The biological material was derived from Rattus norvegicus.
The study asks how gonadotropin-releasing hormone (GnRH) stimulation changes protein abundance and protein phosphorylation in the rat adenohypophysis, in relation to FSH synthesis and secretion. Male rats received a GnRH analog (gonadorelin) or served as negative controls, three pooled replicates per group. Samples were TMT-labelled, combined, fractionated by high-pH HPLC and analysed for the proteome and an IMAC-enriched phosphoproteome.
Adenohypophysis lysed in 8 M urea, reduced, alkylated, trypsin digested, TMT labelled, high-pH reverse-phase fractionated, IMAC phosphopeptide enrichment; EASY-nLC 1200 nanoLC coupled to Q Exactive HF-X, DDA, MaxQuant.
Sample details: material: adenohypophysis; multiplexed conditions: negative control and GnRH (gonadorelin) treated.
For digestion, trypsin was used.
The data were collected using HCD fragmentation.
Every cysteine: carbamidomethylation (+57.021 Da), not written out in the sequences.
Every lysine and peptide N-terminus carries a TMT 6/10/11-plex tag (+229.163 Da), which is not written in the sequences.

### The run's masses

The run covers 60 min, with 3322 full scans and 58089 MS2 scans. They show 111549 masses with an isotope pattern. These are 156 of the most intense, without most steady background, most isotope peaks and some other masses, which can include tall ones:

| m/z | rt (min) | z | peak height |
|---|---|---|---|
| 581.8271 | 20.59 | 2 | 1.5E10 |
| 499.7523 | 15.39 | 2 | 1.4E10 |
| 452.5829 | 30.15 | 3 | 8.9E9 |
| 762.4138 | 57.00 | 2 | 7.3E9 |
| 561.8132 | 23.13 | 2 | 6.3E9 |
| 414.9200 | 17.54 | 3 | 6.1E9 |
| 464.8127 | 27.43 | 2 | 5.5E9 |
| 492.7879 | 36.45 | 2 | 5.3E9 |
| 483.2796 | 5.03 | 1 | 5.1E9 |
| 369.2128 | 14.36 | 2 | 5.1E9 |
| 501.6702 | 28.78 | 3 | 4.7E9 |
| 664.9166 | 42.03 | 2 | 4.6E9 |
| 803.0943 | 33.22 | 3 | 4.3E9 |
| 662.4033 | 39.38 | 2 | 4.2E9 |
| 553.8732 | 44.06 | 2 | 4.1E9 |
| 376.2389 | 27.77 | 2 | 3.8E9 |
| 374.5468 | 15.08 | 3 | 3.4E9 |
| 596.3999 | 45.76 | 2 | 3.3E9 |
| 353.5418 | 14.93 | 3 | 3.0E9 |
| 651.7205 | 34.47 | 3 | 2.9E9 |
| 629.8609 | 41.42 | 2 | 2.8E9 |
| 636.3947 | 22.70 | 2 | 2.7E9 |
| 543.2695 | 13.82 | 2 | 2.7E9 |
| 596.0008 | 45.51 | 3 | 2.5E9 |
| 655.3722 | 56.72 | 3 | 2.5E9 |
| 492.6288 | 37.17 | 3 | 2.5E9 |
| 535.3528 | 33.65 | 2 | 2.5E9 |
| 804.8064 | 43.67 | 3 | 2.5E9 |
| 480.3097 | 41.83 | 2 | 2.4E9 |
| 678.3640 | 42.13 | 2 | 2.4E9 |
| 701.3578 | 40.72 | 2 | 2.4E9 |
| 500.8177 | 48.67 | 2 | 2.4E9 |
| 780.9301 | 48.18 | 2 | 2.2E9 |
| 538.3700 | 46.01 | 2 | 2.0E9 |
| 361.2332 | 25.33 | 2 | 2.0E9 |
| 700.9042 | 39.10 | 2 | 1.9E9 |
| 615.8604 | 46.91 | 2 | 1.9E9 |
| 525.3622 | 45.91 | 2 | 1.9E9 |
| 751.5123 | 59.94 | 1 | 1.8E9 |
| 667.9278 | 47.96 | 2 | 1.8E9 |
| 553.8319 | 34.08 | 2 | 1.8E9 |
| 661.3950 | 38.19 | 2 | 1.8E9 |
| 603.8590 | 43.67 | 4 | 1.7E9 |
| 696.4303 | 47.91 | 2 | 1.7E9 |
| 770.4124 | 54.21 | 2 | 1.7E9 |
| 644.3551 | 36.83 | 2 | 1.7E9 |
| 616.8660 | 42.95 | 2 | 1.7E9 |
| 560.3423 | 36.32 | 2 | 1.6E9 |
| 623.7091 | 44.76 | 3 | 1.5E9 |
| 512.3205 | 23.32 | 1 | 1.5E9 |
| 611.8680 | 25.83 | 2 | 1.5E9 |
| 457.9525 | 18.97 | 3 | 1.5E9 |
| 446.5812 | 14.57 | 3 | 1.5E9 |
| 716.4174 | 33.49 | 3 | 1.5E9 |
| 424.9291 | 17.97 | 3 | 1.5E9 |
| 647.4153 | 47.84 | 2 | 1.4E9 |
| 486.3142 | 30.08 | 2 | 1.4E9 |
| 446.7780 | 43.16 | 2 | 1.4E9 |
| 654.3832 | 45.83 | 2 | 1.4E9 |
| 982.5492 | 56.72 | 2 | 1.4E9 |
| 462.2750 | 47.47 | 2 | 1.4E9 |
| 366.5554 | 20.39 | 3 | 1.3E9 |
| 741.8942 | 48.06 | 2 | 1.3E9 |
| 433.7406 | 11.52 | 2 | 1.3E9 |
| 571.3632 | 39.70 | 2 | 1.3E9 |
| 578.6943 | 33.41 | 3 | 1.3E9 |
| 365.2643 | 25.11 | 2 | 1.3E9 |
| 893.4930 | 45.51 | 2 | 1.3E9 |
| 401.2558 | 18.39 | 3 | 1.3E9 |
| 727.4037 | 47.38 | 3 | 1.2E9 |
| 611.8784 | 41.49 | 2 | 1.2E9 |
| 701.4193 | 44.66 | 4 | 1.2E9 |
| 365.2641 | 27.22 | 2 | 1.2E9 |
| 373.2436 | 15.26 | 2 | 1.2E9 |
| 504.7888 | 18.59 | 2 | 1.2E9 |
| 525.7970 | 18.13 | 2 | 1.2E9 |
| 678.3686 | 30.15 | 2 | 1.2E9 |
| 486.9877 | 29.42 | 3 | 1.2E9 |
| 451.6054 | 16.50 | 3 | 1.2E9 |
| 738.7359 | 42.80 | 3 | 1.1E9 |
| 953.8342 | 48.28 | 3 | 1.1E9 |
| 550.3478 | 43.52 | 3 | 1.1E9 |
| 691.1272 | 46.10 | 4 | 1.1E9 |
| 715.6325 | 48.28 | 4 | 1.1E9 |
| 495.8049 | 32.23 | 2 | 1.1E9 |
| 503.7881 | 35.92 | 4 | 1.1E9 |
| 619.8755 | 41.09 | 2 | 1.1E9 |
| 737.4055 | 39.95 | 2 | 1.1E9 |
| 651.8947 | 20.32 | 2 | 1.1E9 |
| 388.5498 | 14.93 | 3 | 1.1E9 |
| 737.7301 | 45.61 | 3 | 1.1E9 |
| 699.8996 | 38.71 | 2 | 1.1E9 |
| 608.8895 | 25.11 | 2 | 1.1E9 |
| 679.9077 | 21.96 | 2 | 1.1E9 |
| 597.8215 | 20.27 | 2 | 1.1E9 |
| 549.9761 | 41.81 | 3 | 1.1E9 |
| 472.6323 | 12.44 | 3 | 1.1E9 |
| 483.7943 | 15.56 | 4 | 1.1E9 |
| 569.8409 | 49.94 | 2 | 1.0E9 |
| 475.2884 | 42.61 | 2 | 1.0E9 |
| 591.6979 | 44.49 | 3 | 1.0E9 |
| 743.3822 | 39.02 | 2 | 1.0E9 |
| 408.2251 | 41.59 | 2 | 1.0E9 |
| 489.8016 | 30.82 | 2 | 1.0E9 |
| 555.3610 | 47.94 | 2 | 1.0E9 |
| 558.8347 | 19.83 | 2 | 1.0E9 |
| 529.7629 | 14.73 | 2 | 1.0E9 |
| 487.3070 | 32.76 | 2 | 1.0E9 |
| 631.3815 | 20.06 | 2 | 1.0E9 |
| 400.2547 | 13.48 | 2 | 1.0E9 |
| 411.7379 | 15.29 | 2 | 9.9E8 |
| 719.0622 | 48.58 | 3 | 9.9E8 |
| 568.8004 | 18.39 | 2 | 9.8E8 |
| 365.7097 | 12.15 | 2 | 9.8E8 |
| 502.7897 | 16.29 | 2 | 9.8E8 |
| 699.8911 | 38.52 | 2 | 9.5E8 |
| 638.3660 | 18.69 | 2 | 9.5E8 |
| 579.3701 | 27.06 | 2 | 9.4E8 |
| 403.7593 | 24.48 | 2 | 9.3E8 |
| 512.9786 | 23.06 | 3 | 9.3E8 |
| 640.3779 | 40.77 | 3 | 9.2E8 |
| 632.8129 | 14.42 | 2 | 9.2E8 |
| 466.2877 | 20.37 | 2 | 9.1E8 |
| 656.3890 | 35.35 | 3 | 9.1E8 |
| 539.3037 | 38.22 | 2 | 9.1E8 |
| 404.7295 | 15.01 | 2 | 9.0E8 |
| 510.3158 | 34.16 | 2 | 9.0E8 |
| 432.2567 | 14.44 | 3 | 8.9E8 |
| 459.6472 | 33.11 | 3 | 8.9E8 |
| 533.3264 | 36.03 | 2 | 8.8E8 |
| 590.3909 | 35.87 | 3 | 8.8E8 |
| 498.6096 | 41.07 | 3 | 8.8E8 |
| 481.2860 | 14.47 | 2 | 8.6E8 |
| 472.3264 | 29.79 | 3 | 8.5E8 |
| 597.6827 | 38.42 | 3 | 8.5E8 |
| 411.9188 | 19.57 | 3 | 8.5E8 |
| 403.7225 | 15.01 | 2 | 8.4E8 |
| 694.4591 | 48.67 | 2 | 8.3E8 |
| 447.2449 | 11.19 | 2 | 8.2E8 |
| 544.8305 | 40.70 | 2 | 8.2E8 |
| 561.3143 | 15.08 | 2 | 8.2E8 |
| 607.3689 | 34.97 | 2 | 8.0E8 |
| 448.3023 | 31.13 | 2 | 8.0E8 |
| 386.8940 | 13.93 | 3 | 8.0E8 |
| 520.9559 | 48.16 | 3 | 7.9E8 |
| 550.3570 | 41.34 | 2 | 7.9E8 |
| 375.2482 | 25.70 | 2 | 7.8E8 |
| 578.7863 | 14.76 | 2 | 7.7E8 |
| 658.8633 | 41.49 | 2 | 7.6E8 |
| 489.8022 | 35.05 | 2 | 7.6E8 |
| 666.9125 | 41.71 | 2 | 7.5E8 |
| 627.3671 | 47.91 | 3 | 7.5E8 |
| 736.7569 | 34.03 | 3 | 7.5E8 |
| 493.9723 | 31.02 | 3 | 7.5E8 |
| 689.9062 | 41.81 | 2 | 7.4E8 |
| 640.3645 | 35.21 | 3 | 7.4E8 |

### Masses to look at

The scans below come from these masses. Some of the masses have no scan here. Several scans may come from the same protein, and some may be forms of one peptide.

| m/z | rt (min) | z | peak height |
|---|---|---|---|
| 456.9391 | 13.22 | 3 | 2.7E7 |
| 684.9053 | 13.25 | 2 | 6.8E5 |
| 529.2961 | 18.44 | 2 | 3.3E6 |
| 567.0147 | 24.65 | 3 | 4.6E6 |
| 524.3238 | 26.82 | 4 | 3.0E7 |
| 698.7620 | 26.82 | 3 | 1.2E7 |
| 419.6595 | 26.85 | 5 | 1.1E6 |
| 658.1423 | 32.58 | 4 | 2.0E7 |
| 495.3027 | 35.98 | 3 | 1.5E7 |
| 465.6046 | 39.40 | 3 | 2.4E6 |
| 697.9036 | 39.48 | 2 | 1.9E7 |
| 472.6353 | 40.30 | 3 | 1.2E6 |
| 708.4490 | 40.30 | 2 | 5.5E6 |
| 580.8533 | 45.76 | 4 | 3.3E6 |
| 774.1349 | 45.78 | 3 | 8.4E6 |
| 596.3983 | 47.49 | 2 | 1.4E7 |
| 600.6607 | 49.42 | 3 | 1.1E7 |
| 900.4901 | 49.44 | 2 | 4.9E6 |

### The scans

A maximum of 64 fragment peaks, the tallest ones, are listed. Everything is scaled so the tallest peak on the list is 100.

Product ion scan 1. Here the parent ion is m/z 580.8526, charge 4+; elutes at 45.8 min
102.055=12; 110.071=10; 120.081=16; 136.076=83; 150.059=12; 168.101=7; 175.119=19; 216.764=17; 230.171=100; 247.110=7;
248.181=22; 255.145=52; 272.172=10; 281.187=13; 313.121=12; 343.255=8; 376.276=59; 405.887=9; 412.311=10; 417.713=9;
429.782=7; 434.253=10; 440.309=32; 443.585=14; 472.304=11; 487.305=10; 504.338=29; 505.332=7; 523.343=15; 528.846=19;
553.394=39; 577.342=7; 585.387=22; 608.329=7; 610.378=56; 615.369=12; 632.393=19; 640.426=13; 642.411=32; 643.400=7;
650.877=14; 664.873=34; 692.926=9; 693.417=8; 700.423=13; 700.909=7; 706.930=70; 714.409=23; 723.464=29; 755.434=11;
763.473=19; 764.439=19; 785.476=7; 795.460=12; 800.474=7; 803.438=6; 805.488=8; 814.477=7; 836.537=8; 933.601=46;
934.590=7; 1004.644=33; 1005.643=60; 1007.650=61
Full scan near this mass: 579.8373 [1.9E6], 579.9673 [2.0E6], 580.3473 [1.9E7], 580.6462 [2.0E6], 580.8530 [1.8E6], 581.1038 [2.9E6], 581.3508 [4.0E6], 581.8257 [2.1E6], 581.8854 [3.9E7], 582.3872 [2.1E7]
Fragment annotation: 376.28 is y_1, 504.34 is y_2, 632.39 is y_3, 795.46 is y_4, 472.30 is b_4^2+, 528.85 is b_5^2+, 585.39 is b_6^2+, 642.41 is b_7^2+, 706.93 is b_8^2+, 763.47 is b_9^2+, 487.31 is y_2-NH3, 615.37 is y_3-NH3, 102.06 is imm. E, 136.08 is imm. Y, 230.17 is intact tag
Top hit: QKVEILNELYQQK
Assignment confidence: 99%

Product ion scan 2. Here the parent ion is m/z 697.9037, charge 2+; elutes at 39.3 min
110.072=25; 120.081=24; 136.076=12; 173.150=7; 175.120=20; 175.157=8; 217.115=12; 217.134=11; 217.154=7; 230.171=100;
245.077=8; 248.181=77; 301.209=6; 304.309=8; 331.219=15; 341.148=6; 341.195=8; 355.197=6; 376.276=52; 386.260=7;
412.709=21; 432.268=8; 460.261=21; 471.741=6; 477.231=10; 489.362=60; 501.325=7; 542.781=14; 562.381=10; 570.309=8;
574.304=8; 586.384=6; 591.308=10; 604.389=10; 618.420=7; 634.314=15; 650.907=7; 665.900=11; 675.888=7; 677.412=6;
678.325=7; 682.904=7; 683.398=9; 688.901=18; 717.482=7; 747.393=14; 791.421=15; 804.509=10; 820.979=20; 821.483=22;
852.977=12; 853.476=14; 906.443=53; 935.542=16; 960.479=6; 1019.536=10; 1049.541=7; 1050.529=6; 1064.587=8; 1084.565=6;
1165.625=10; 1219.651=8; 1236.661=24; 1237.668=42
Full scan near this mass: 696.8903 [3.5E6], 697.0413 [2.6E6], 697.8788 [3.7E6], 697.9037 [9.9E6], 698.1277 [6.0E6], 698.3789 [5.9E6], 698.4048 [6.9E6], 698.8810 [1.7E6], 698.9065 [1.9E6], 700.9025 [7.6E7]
Fragment annotation: 376.28 is y_1, 489.36 is y_2, 604.39 is y_3, 717.48 is y_4, 804.51 is y_5, 935.54 is y_6, 1064.59 is y_7, 331.22 is b_1, 460.26 is b_2, 591.31 is b_3, 678.33 is b_4, 791.42 is b_5, 906.44 is b_6, 1019.54 is b_7, 586.38 is y_3-H2O, 432.27 is a_2, 688.90 is precursor-H2O^2+, 230.17 is intact tag
Top hit: TEMSIDLK
Assignment confidence: 99%

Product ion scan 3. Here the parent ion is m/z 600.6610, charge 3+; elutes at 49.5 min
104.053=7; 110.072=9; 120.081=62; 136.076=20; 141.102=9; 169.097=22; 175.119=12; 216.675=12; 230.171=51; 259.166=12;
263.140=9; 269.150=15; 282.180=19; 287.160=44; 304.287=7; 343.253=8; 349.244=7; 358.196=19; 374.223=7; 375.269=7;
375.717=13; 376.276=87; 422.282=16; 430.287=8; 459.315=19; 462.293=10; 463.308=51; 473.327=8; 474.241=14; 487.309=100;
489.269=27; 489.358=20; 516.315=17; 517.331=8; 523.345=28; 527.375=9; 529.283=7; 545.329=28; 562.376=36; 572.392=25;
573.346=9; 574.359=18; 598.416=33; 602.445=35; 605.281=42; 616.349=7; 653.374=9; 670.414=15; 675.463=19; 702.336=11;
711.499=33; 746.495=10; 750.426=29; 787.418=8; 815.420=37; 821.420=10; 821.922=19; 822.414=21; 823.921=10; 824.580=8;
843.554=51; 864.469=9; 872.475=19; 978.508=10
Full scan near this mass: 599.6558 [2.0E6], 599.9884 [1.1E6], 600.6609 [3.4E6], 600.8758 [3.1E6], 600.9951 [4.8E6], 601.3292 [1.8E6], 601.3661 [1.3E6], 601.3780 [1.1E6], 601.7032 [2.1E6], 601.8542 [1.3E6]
Fragment annotation: 376.28 is y_1, 523.35 is y_2, 670.41 is y_3, 872.48 is y_5, 474.24 is b_2, 605.28 is b_3, 702.34 is b_4, 815.42 is b_5, 104.05 is imm. M, 120.08 is imm. F, 230.17 is intact tag
Top hit: EDMPIIN(+0.98)SFFK
Assignment confidence: 90%

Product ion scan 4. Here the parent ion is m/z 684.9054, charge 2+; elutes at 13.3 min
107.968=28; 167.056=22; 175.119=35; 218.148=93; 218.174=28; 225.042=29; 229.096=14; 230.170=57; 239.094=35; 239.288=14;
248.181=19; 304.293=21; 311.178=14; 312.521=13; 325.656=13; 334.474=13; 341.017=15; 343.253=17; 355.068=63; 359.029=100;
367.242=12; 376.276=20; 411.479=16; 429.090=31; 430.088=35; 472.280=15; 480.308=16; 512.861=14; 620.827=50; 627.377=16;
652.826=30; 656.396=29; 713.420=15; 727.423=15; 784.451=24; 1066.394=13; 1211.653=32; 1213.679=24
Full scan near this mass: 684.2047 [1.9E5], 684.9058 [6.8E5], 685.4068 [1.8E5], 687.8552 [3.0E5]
Fragment annotation: 376.28 is y_1, 713.42 is y_4, 784.45 is y_5, 472.28 is b_2, 656.40 is b_4, 727.42 is b_5, 230.17 is intact tag
Top hit: NQIAAHEK
Assignment confidence: 90%

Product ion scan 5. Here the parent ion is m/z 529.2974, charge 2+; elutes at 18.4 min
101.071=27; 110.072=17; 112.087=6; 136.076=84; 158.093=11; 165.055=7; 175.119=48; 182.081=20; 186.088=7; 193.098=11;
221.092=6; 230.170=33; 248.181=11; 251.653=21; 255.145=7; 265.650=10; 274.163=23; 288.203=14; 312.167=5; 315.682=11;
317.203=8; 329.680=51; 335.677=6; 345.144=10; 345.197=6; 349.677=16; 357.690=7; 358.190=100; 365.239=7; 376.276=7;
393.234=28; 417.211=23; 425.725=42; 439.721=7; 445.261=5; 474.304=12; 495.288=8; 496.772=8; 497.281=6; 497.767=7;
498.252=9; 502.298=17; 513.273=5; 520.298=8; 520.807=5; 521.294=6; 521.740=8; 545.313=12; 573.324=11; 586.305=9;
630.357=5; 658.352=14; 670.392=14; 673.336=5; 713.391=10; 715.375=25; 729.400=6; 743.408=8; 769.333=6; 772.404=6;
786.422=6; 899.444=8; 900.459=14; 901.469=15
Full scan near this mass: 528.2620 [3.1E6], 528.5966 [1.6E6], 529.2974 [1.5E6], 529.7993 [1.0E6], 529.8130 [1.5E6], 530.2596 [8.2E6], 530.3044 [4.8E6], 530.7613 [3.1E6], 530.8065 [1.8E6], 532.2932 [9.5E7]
Fragment annotation: 175.12 is y_1, 513.27 is y_5, 713.39 is y_7, 345.20 is b_1, 545.31 is b_3, 729.40 is b_5, 786.42 is b_6, 158.09 is y_1-NH3, 255.15 is y_2-NH3, 312.17 is y_3-NH3, 317.20 is a_1, 520.30 is precursor-H2O^2+, 112.09 is imm. R-NH3, 230.17 is intact tag
Top hit: DSLPSGPR
Assignment confidence: 90%

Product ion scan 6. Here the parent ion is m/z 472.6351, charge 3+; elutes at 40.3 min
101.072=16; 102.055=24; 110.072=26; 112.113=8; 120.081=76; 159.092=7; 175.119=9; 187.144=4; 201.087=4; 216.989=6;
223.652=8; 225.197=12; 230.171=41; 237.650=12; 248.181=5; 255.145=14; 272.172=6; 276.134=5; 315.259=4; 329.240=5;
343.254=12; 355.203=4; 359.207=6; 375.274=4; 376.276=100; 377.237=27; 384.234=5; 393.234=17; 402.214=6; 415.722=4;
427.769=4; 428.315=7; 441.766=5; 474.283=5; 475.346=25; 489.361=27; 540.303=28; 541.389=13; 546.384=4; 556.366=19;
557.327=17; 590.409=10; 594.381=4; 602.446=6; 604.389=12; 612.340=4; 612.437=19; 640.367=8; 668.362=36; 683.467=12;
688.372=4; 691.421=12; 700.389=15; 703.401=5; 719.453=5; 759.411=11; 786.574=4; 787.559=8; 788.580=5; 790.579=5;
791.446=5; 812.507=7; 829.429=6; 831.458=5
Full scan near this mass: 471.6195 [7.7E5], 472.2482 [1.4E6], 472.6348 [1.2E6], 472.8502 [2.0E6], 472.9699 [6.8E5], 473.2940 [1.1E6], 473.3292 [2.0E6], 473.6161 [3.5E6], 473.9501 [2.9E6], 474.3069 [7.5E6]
Fragment annotation: 376.28 is y_1, 475.35 is y_2, 604.39 is y_3, 329.24 is b_1, 541.39 is b_3, 612.44 is b_4, 683.47 is b_5, 812.51 is b_6, 102.06 is imm. E, 230.17 is intact tag
Top hit: VVLAAEEVK
Assignment confidence: 99%
Probable second peptide in the scan: FPPEETLK, 3+, precursor 473.62. Ions: 489.36 is y_2, 590.41 is y_3, 700.39 is b_4, 719.45 is y_4, 829.43 is b_5

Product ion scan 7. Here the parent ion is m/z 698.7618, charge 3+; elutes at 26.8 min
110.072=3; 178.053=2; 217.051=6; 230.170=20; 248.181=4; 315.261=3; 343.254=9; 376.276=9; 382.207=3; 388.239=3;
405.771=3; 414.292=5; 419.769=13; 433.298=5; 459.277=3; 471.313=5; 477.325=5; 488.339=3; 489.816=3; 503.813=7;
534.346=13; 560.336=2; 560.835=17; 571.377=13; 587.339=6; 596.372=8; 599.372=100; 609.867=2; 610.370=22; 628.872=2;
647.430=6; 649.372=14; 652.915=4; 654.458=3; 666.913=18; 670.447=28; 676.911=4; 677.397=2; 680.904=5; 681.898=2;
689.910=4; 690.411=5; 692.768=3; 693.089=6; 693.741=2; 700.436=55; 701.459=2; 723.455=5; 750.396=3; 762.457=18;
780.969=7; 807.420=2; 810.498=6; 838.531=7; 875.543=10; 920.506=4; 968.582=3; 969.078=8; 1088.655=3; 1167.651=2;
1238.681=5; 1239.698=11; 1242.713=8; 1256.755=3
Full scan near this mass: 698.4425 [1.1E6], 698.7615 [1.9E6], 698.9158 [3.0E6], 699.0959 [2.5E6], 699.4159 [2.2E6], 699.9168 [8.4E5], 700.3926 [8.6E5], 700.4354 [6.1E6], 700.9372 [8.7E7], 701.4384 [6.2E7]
Fragment annotation: 376.28 is y_1, 433.30 is y_2, 534.35 is y_3, 649.37 is y_4, 762.46 is y_5, 875.54 is y_6, 1088.66 is y_8, 1256.76 is y_10, 628.87 is y_10^2+, 838.53 is b_3, 419.77 is b_3^2+, 503.81 is b_5^2+, 560.84 is b_6^2+, 610.37 is b_7^2+, 666.91 is b_8^2+, 723.46 is b_9^2+, 780.97 is b_10^2+, 693.09 is precursor-NH3^3+, 382.21 is int PANV, 110.07 is imm. H, 230.17 is intact tag
Top hit: NKHPANVILDTGK
Assignment confidence: 99%
Probable second peptide in the scan: GTAQYGITK, 2+, precursor 698.92. Ions: 388.24 is b_2, 459.28 is b_3, 477.33 is y_2, 587.34 is b_4, 647.43 is y_4, 750.40 is b_5, 807.42 is b_6, 810.50 is y_5, 920.51 is b_7

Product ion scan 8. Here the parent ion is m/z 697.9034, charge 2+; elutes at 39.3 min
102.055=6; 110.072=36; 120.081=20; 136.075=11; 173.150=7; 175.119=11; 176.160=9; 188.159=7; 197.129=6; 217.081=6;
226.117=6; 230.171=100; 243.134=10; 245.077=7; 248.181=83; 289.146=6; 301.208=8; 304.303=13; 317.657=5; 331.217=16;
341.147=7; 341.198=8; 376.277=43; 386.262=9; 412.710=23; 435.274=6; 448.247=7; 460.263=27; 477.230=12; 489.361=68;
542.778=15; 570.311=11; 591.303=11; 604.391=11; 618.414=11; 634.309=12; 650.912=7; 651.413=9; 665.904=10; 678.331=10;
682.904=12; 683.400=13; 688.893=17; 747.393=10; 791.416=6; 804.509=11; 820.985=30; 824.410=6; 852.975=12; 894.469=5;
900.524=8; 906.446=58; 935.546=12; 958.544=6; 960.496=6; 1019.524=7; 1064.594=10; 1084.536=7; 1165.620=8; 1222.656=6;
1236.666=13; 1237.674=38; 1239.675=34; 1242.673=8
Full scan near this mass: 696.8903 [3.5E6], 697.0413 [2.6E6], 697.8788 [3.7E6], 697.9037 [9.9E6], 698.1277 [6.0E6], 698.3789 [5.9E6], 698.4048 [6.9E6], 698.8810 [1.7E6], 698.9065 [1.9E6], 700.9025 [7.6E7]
The same precursor as scan 2 and at about the same time. Recurring here: that scan's b_6, b_7, y_1, y_2, y_3, y_5, y_6 and y_7.
Fragment annotation: 376.28 is y_1, 489.36 is y_2, 604.39 is y_3, 804.51 is y_5, 935.55 is y_6, 1064.59 is y_7, 331.22 is b_1, 460.26 is b_2, 591.30 is b_3, 678.33 is b_4, 791.42 is b_5, 906.45 is b_6, 1019.52 is b_7, 688.89 is precursor-H2O^2+, 102.06 is imm. E, 230.17 is intact tag
Top hit: TEMSIDLK
Assignment confidence: 99%

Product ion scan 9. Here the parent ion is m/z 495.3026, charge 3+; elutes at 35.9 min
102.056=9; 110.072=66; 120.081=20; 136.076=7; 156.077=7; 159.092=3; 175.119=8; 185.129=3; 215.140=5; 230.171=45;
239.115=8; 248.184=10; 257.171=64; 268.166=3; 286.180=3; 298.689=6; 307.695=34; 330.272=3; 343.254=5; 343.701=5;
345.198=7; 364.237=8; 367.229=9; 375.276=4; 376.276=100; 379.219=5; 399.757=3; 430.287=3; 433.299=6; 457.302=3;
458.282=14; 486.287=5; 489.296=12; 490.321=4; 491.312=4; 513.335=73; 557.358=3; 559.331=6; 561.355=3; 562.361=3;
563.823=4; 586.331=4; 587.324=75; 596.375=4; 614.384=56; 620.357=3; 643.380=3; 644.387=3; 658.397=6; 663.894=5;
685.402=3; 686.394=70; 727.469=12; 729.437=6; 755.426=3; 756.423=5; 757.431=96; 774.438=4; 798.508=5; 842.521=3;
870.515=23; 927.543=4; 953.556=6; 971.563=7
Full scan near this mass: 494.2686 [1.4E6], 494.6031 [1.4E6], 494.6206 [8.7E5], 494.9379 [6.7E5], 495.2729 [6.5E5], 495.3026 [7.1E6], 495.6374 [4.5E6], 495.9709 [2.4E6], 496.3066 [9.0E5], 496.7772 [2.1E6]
Fragment annotation: 376.28 is y_1, 513.34 is y_2, 257.17 is y_2^2+, 614.38 is y_3, 307.70 is y_3^2+, 727.47 is y_4, 364.24 is y_4^2+, 798.51 is y_5, 399.76 is y_5^2+, 345.20 is b_1, 458.28 is b_2, 587.32 is b_3, 686.39 is b_4, 757.43 is b_5, 870.52 is b_6, 971.56 is b_7, 596.38 is y_3-H2O, 298.69 is y_3-H2O^2+, 561.36 is y_8-H2O^2+, 953.56 is b_7-H2O, 430.29 is a_2, 559.33 is a_3, 658.40 is a_4, 729.44 is a_5, 842.52 is a_6, 489.30 is precursor-H2O^3+, 185.13 is int AL, 215.14 is int LT, 239.12 is int TH, 102.06 is imm. E, 110.07 is imm. H, 230.17 is intact tag
Top hit: DLEVALTHK
Assignment confidence: 99%

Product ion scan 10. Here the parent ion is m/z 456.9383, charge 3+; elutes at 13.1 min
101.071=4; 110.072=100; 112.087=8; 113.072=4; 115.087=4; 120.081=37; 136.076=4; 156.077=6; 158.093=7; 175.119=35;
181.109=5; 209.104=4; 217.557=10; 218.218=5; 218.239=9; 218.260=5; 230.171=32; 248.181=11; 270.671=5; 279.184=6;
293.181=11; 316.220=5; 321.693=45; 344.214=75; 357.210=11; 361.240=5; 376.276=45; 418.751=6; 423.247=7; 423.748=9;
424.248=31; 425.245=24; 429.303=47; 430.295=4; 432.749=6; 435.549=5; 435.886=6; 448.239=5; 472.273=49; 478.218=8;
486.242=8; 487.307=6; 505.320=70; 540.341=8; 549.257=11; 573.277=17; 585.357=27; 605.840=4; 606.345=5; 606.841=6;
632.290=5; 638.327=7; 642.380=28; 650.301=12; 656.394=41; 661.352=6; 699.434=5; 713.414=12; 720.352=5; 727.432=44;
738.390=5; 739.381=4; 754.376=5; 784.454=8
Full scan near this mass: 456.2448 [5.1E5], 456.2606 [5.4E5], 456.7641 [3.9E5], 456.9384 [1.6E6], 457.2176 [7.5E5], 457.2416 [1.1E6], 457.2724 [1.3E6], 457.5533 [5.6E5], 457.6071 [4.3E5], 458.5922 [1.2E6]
Same neutral mass as scan 4, at another charge and at about the same time. Recurring here: that scan's b_2, b_4, b_5, y_1, y_4 and y_5.
Fragment annotation: 376.28 is y_1, 505.32 is y_2, 642.38 is y_3, 321.69 is y_3^2+, 713.41 is y_4, 357.21 is y_4^2+, 784.45 is y_5, 344.21 is b_1, 472.27 is b_2, 585.36 is b_3, 656.39 is b_4, 727.43 is b_5, 432.75 is b_6^2+, 487.31 is y_2-H2O, 423.75 is b_6-H2O^2+, 316.22 is a_1, 699.43 is a_5, 181.11 is int AH-CO, 209.10 is int AH, 101.07 is imm. Q, 110.07 is imm. H, 230.17 is intact tag
Top hit: NQIAAHEK
Assignment confidence: 99%

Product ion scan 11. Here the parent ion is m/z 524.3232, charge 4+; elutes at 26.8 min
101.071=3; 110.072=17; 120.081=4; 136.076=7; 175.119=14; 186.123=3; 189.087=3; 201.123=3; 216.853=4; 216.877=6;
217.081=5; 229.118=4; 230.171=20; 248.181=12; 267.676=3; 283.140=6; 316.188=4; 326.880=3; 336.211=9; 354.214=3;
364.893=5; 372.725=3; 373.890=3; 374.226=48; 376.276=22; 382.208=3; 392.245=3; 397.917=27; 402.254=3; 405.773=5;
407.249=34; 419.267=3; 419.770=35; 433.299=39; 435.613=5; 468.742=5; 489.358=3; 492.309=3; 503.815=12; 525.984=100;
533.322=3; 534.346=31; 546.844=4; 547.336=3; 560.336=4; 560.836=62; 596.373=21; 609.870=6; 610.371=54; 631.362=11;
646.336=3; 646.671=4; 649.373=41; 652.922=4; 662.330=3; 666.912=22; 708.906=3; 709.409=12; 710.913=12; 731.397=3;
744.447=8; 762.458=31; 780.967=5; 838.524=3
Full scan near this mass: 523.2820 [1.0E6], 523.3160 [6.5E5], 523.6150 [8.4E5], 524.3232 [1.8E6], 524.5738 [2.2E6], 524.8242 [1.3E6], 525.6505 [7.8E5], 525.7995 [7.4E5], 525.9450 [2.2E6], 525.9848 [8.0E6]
The same neutral mass as scan 7, at another charge and at about the same time. Shared peaks include scan 7's b_7^2+, b_8^2+, b_10^2+, y_1, y_2, y_3, y_4 and y_5.
Fragment annotation: 376.28 is y_1, 433.30 is y_2, 534.35 is y_3, 267.68 is y_3^2+, 649.37 is y_4, 762.46 is y_5, 838.52 is b_3, 419.77 is b_3^2+, 503.82 is b_5^2+, 336.21 is b_5^3+, 560.84 is b_6^2+, 374.23 is b_6^3+, 610.37 is b_7^2+, 407.25 is b_7^3+, 666.91 is b_8^2+, 780.97 is b_10^2+, 631.36 is y_4-H2O, 316.19 is y_4-H2O^2+, 744.45 is y_5-H2O, 372.73 is y_5-H2O^2+, 189.09 is int DT-CO, 201.12 is int LD-CO, 217.08 is int DT, 229.12 is int LD, 283.14 is int PAN, 382.21 is int PANV, 110.07 is imm. H, 230.17 is intact tag
Top hit: NKHPANVILDTGK
Assignment confidence: 99%

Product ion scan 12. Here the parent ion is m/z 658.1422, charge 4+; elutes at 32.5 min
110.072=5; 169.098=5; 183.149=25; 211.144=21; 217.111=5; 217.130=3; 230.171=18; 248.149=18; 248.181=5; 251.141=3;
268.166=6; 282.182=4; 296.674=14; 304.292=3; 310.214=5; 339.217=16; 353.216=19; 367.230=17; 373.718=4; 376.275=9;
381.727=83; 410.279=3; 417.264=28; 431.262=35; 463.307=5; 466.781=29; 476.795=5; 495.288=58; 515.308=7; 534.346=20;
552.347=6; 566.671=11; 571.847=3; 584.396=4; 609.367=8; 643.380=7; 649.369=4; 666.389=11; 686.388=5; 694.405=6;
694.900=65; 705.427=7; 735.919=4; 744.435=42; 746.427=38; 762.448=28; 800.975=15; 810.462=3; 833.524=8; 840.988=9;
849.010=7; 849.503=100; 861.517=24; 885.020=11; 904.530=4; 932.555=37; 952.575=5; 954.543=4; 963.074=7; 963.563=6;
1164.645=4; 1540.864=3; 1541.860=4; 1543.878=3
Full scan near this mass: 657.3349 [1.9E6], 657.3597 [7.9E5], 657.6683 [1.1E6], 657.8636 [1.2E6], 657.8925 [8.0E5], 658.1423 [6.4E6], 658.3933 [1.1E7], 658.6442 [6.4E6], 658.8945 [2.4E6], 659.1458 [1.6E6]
Fragment annotation: 376.28 is y_1, 463.31 is y_2, 534.35 is y_3, 649.37 is y_4, 746.43 is y_5, 373.72 is y_5^2+, 552.35 is y_6^2+, 609.37 is y_7^2+, 666.39 is y_8^2+, 694.90 is y_9^2+, 744.44 is y_10^2+, 800.98 is y_11^2+, 849.50 is y_12^2+, 566.67 is y_12^3+, 885.02 is y_13^2+, 963.07 is y_15^2+, 367.23 is b_1, 495.29 is b_2, 248.15 is b_2^2+, 296.67 is b_3^2+, 705.43 is b_4, 353.22 is b_4^2+, 762.45 is b_5, 381.73 is b_5^2+, 861.52 is b_6, 431.26 is b_6^2+, 932.56 is b_7, 466.78 is b_7^2+, 515.31 is b_8^2+, 571.85 is b_9^2+, 686.39 is y_9-NH3^2+, 735.92 is y_10-NH3^2+, 840.99 is y_12-NH3^2+, 833.52 is a_6, 169.10 is int AP, 183.15 is int PL-CO, 211.14 is int PL, 268.17 is int PLG, 282.18 is int APL, 310.21 is int PLV, 110.07 is imm. H, 230.17 is intact tag
Top hit: HQPLGVAPLVGNNKPDASK
Assignment confidence: 99%

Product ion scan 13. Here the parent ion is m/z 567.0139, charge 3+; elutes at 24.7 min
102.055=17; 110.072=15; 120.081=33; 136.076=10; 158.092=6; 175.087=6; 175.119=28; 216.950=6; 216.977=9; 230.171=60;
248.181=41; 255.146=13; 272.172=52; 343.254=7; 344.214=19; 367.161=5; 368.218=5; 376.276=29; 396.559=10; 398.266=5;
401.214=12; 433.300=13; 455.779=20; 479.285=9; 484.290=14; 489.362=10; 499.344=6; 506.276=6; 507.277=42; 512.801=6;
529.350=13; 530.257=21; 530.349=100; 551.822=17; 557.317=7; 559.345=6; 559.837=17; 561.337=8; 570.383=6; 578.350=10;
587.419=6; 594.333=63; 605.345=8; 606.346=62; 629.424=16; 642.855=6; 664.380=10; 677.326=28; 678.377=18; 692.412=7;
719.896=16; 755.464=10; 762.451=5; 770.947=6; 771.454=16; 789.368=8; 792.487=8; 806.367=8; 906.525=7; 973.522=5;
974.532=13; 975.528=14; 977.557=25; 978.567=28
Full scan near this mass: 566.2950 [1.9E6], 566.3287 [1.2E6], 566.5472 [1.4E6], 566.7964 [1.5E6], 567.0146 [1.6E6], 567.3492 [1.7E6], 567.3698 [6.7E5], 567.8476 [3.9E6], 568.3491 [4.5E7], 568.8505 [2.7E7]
Fragment annotation: 376.28 is y_1, 489.36 is y_2, 398.27 is b_3^2+, 455.78 is b_4^2+, 512.80 is b_5^2+, 561.34 is precursor-NH3^3+, 110.07 is imm. H, 230.17 is intact tag
Top hit: KAHDNWLK
Assignment confidence: 90%

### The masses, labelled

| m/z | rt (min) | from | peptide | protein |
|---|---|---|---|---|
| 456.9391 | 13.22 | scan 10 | NQIAAHEK | Mia3 |
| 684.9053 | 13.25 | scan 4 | NQIAAHEK | Mia3 |
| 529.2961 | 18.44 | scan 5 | DSLPSGPR | Mia3 |
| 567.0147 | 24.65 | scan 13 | KAHDNWLK | Mia3 |
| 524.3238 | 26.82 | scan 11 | NKHPANVILDTGK | Mia3 |
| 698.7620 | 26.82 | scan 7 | NKHPANVILDTGK | Mia3 |
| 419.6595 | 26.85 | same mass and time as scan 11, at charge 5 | NKHPANVILDTGK | Mia3 |
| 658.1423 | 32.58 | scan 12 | HQPLGVAPLVGNNKPDASK | Mia3 |
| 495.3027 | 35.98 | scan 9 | DLEVALTHK | Mia3 |
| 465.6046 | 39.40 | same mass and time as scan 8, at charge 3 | TEMSIDLK | Mia3 |
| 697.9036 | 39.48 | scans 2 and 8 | TEMSIDLK | Mia3 |
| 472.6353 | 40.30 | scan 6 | VVLAAEEVK | Mia3 |
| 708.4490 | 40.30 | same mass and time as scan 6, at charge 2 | VVLAAEEVK | Mia3 |
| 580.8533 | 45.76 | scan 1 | QKVEILNELYQQK | Mia3 |
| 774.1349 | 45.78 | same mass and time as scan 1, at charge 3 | QKVEILNELYQQK | Mia3 |
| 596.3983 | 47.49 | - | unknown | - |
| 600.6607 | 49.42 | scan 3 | EDMPIIN(+0.98)SFFK | Mia3 |
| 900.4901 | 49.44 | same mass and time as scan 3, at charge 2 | EDMPIIN(+0.98)SFFK | Mia3 |

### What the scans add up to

- Scans 1, 2, 3, 4, 5, 6, 7, 8, 9, 10, 11, 12 and 13: 10 peptides of MIA SH3 domain ER export factor 3 (Mia3, A0ABK0LMS4). These scans cover residues 267-274, 561-579, 763-775, 908-918, 1456-1464, 1584-1596, 1625-1633, 1655-1670 and 1939-1946 of its 1968 residues.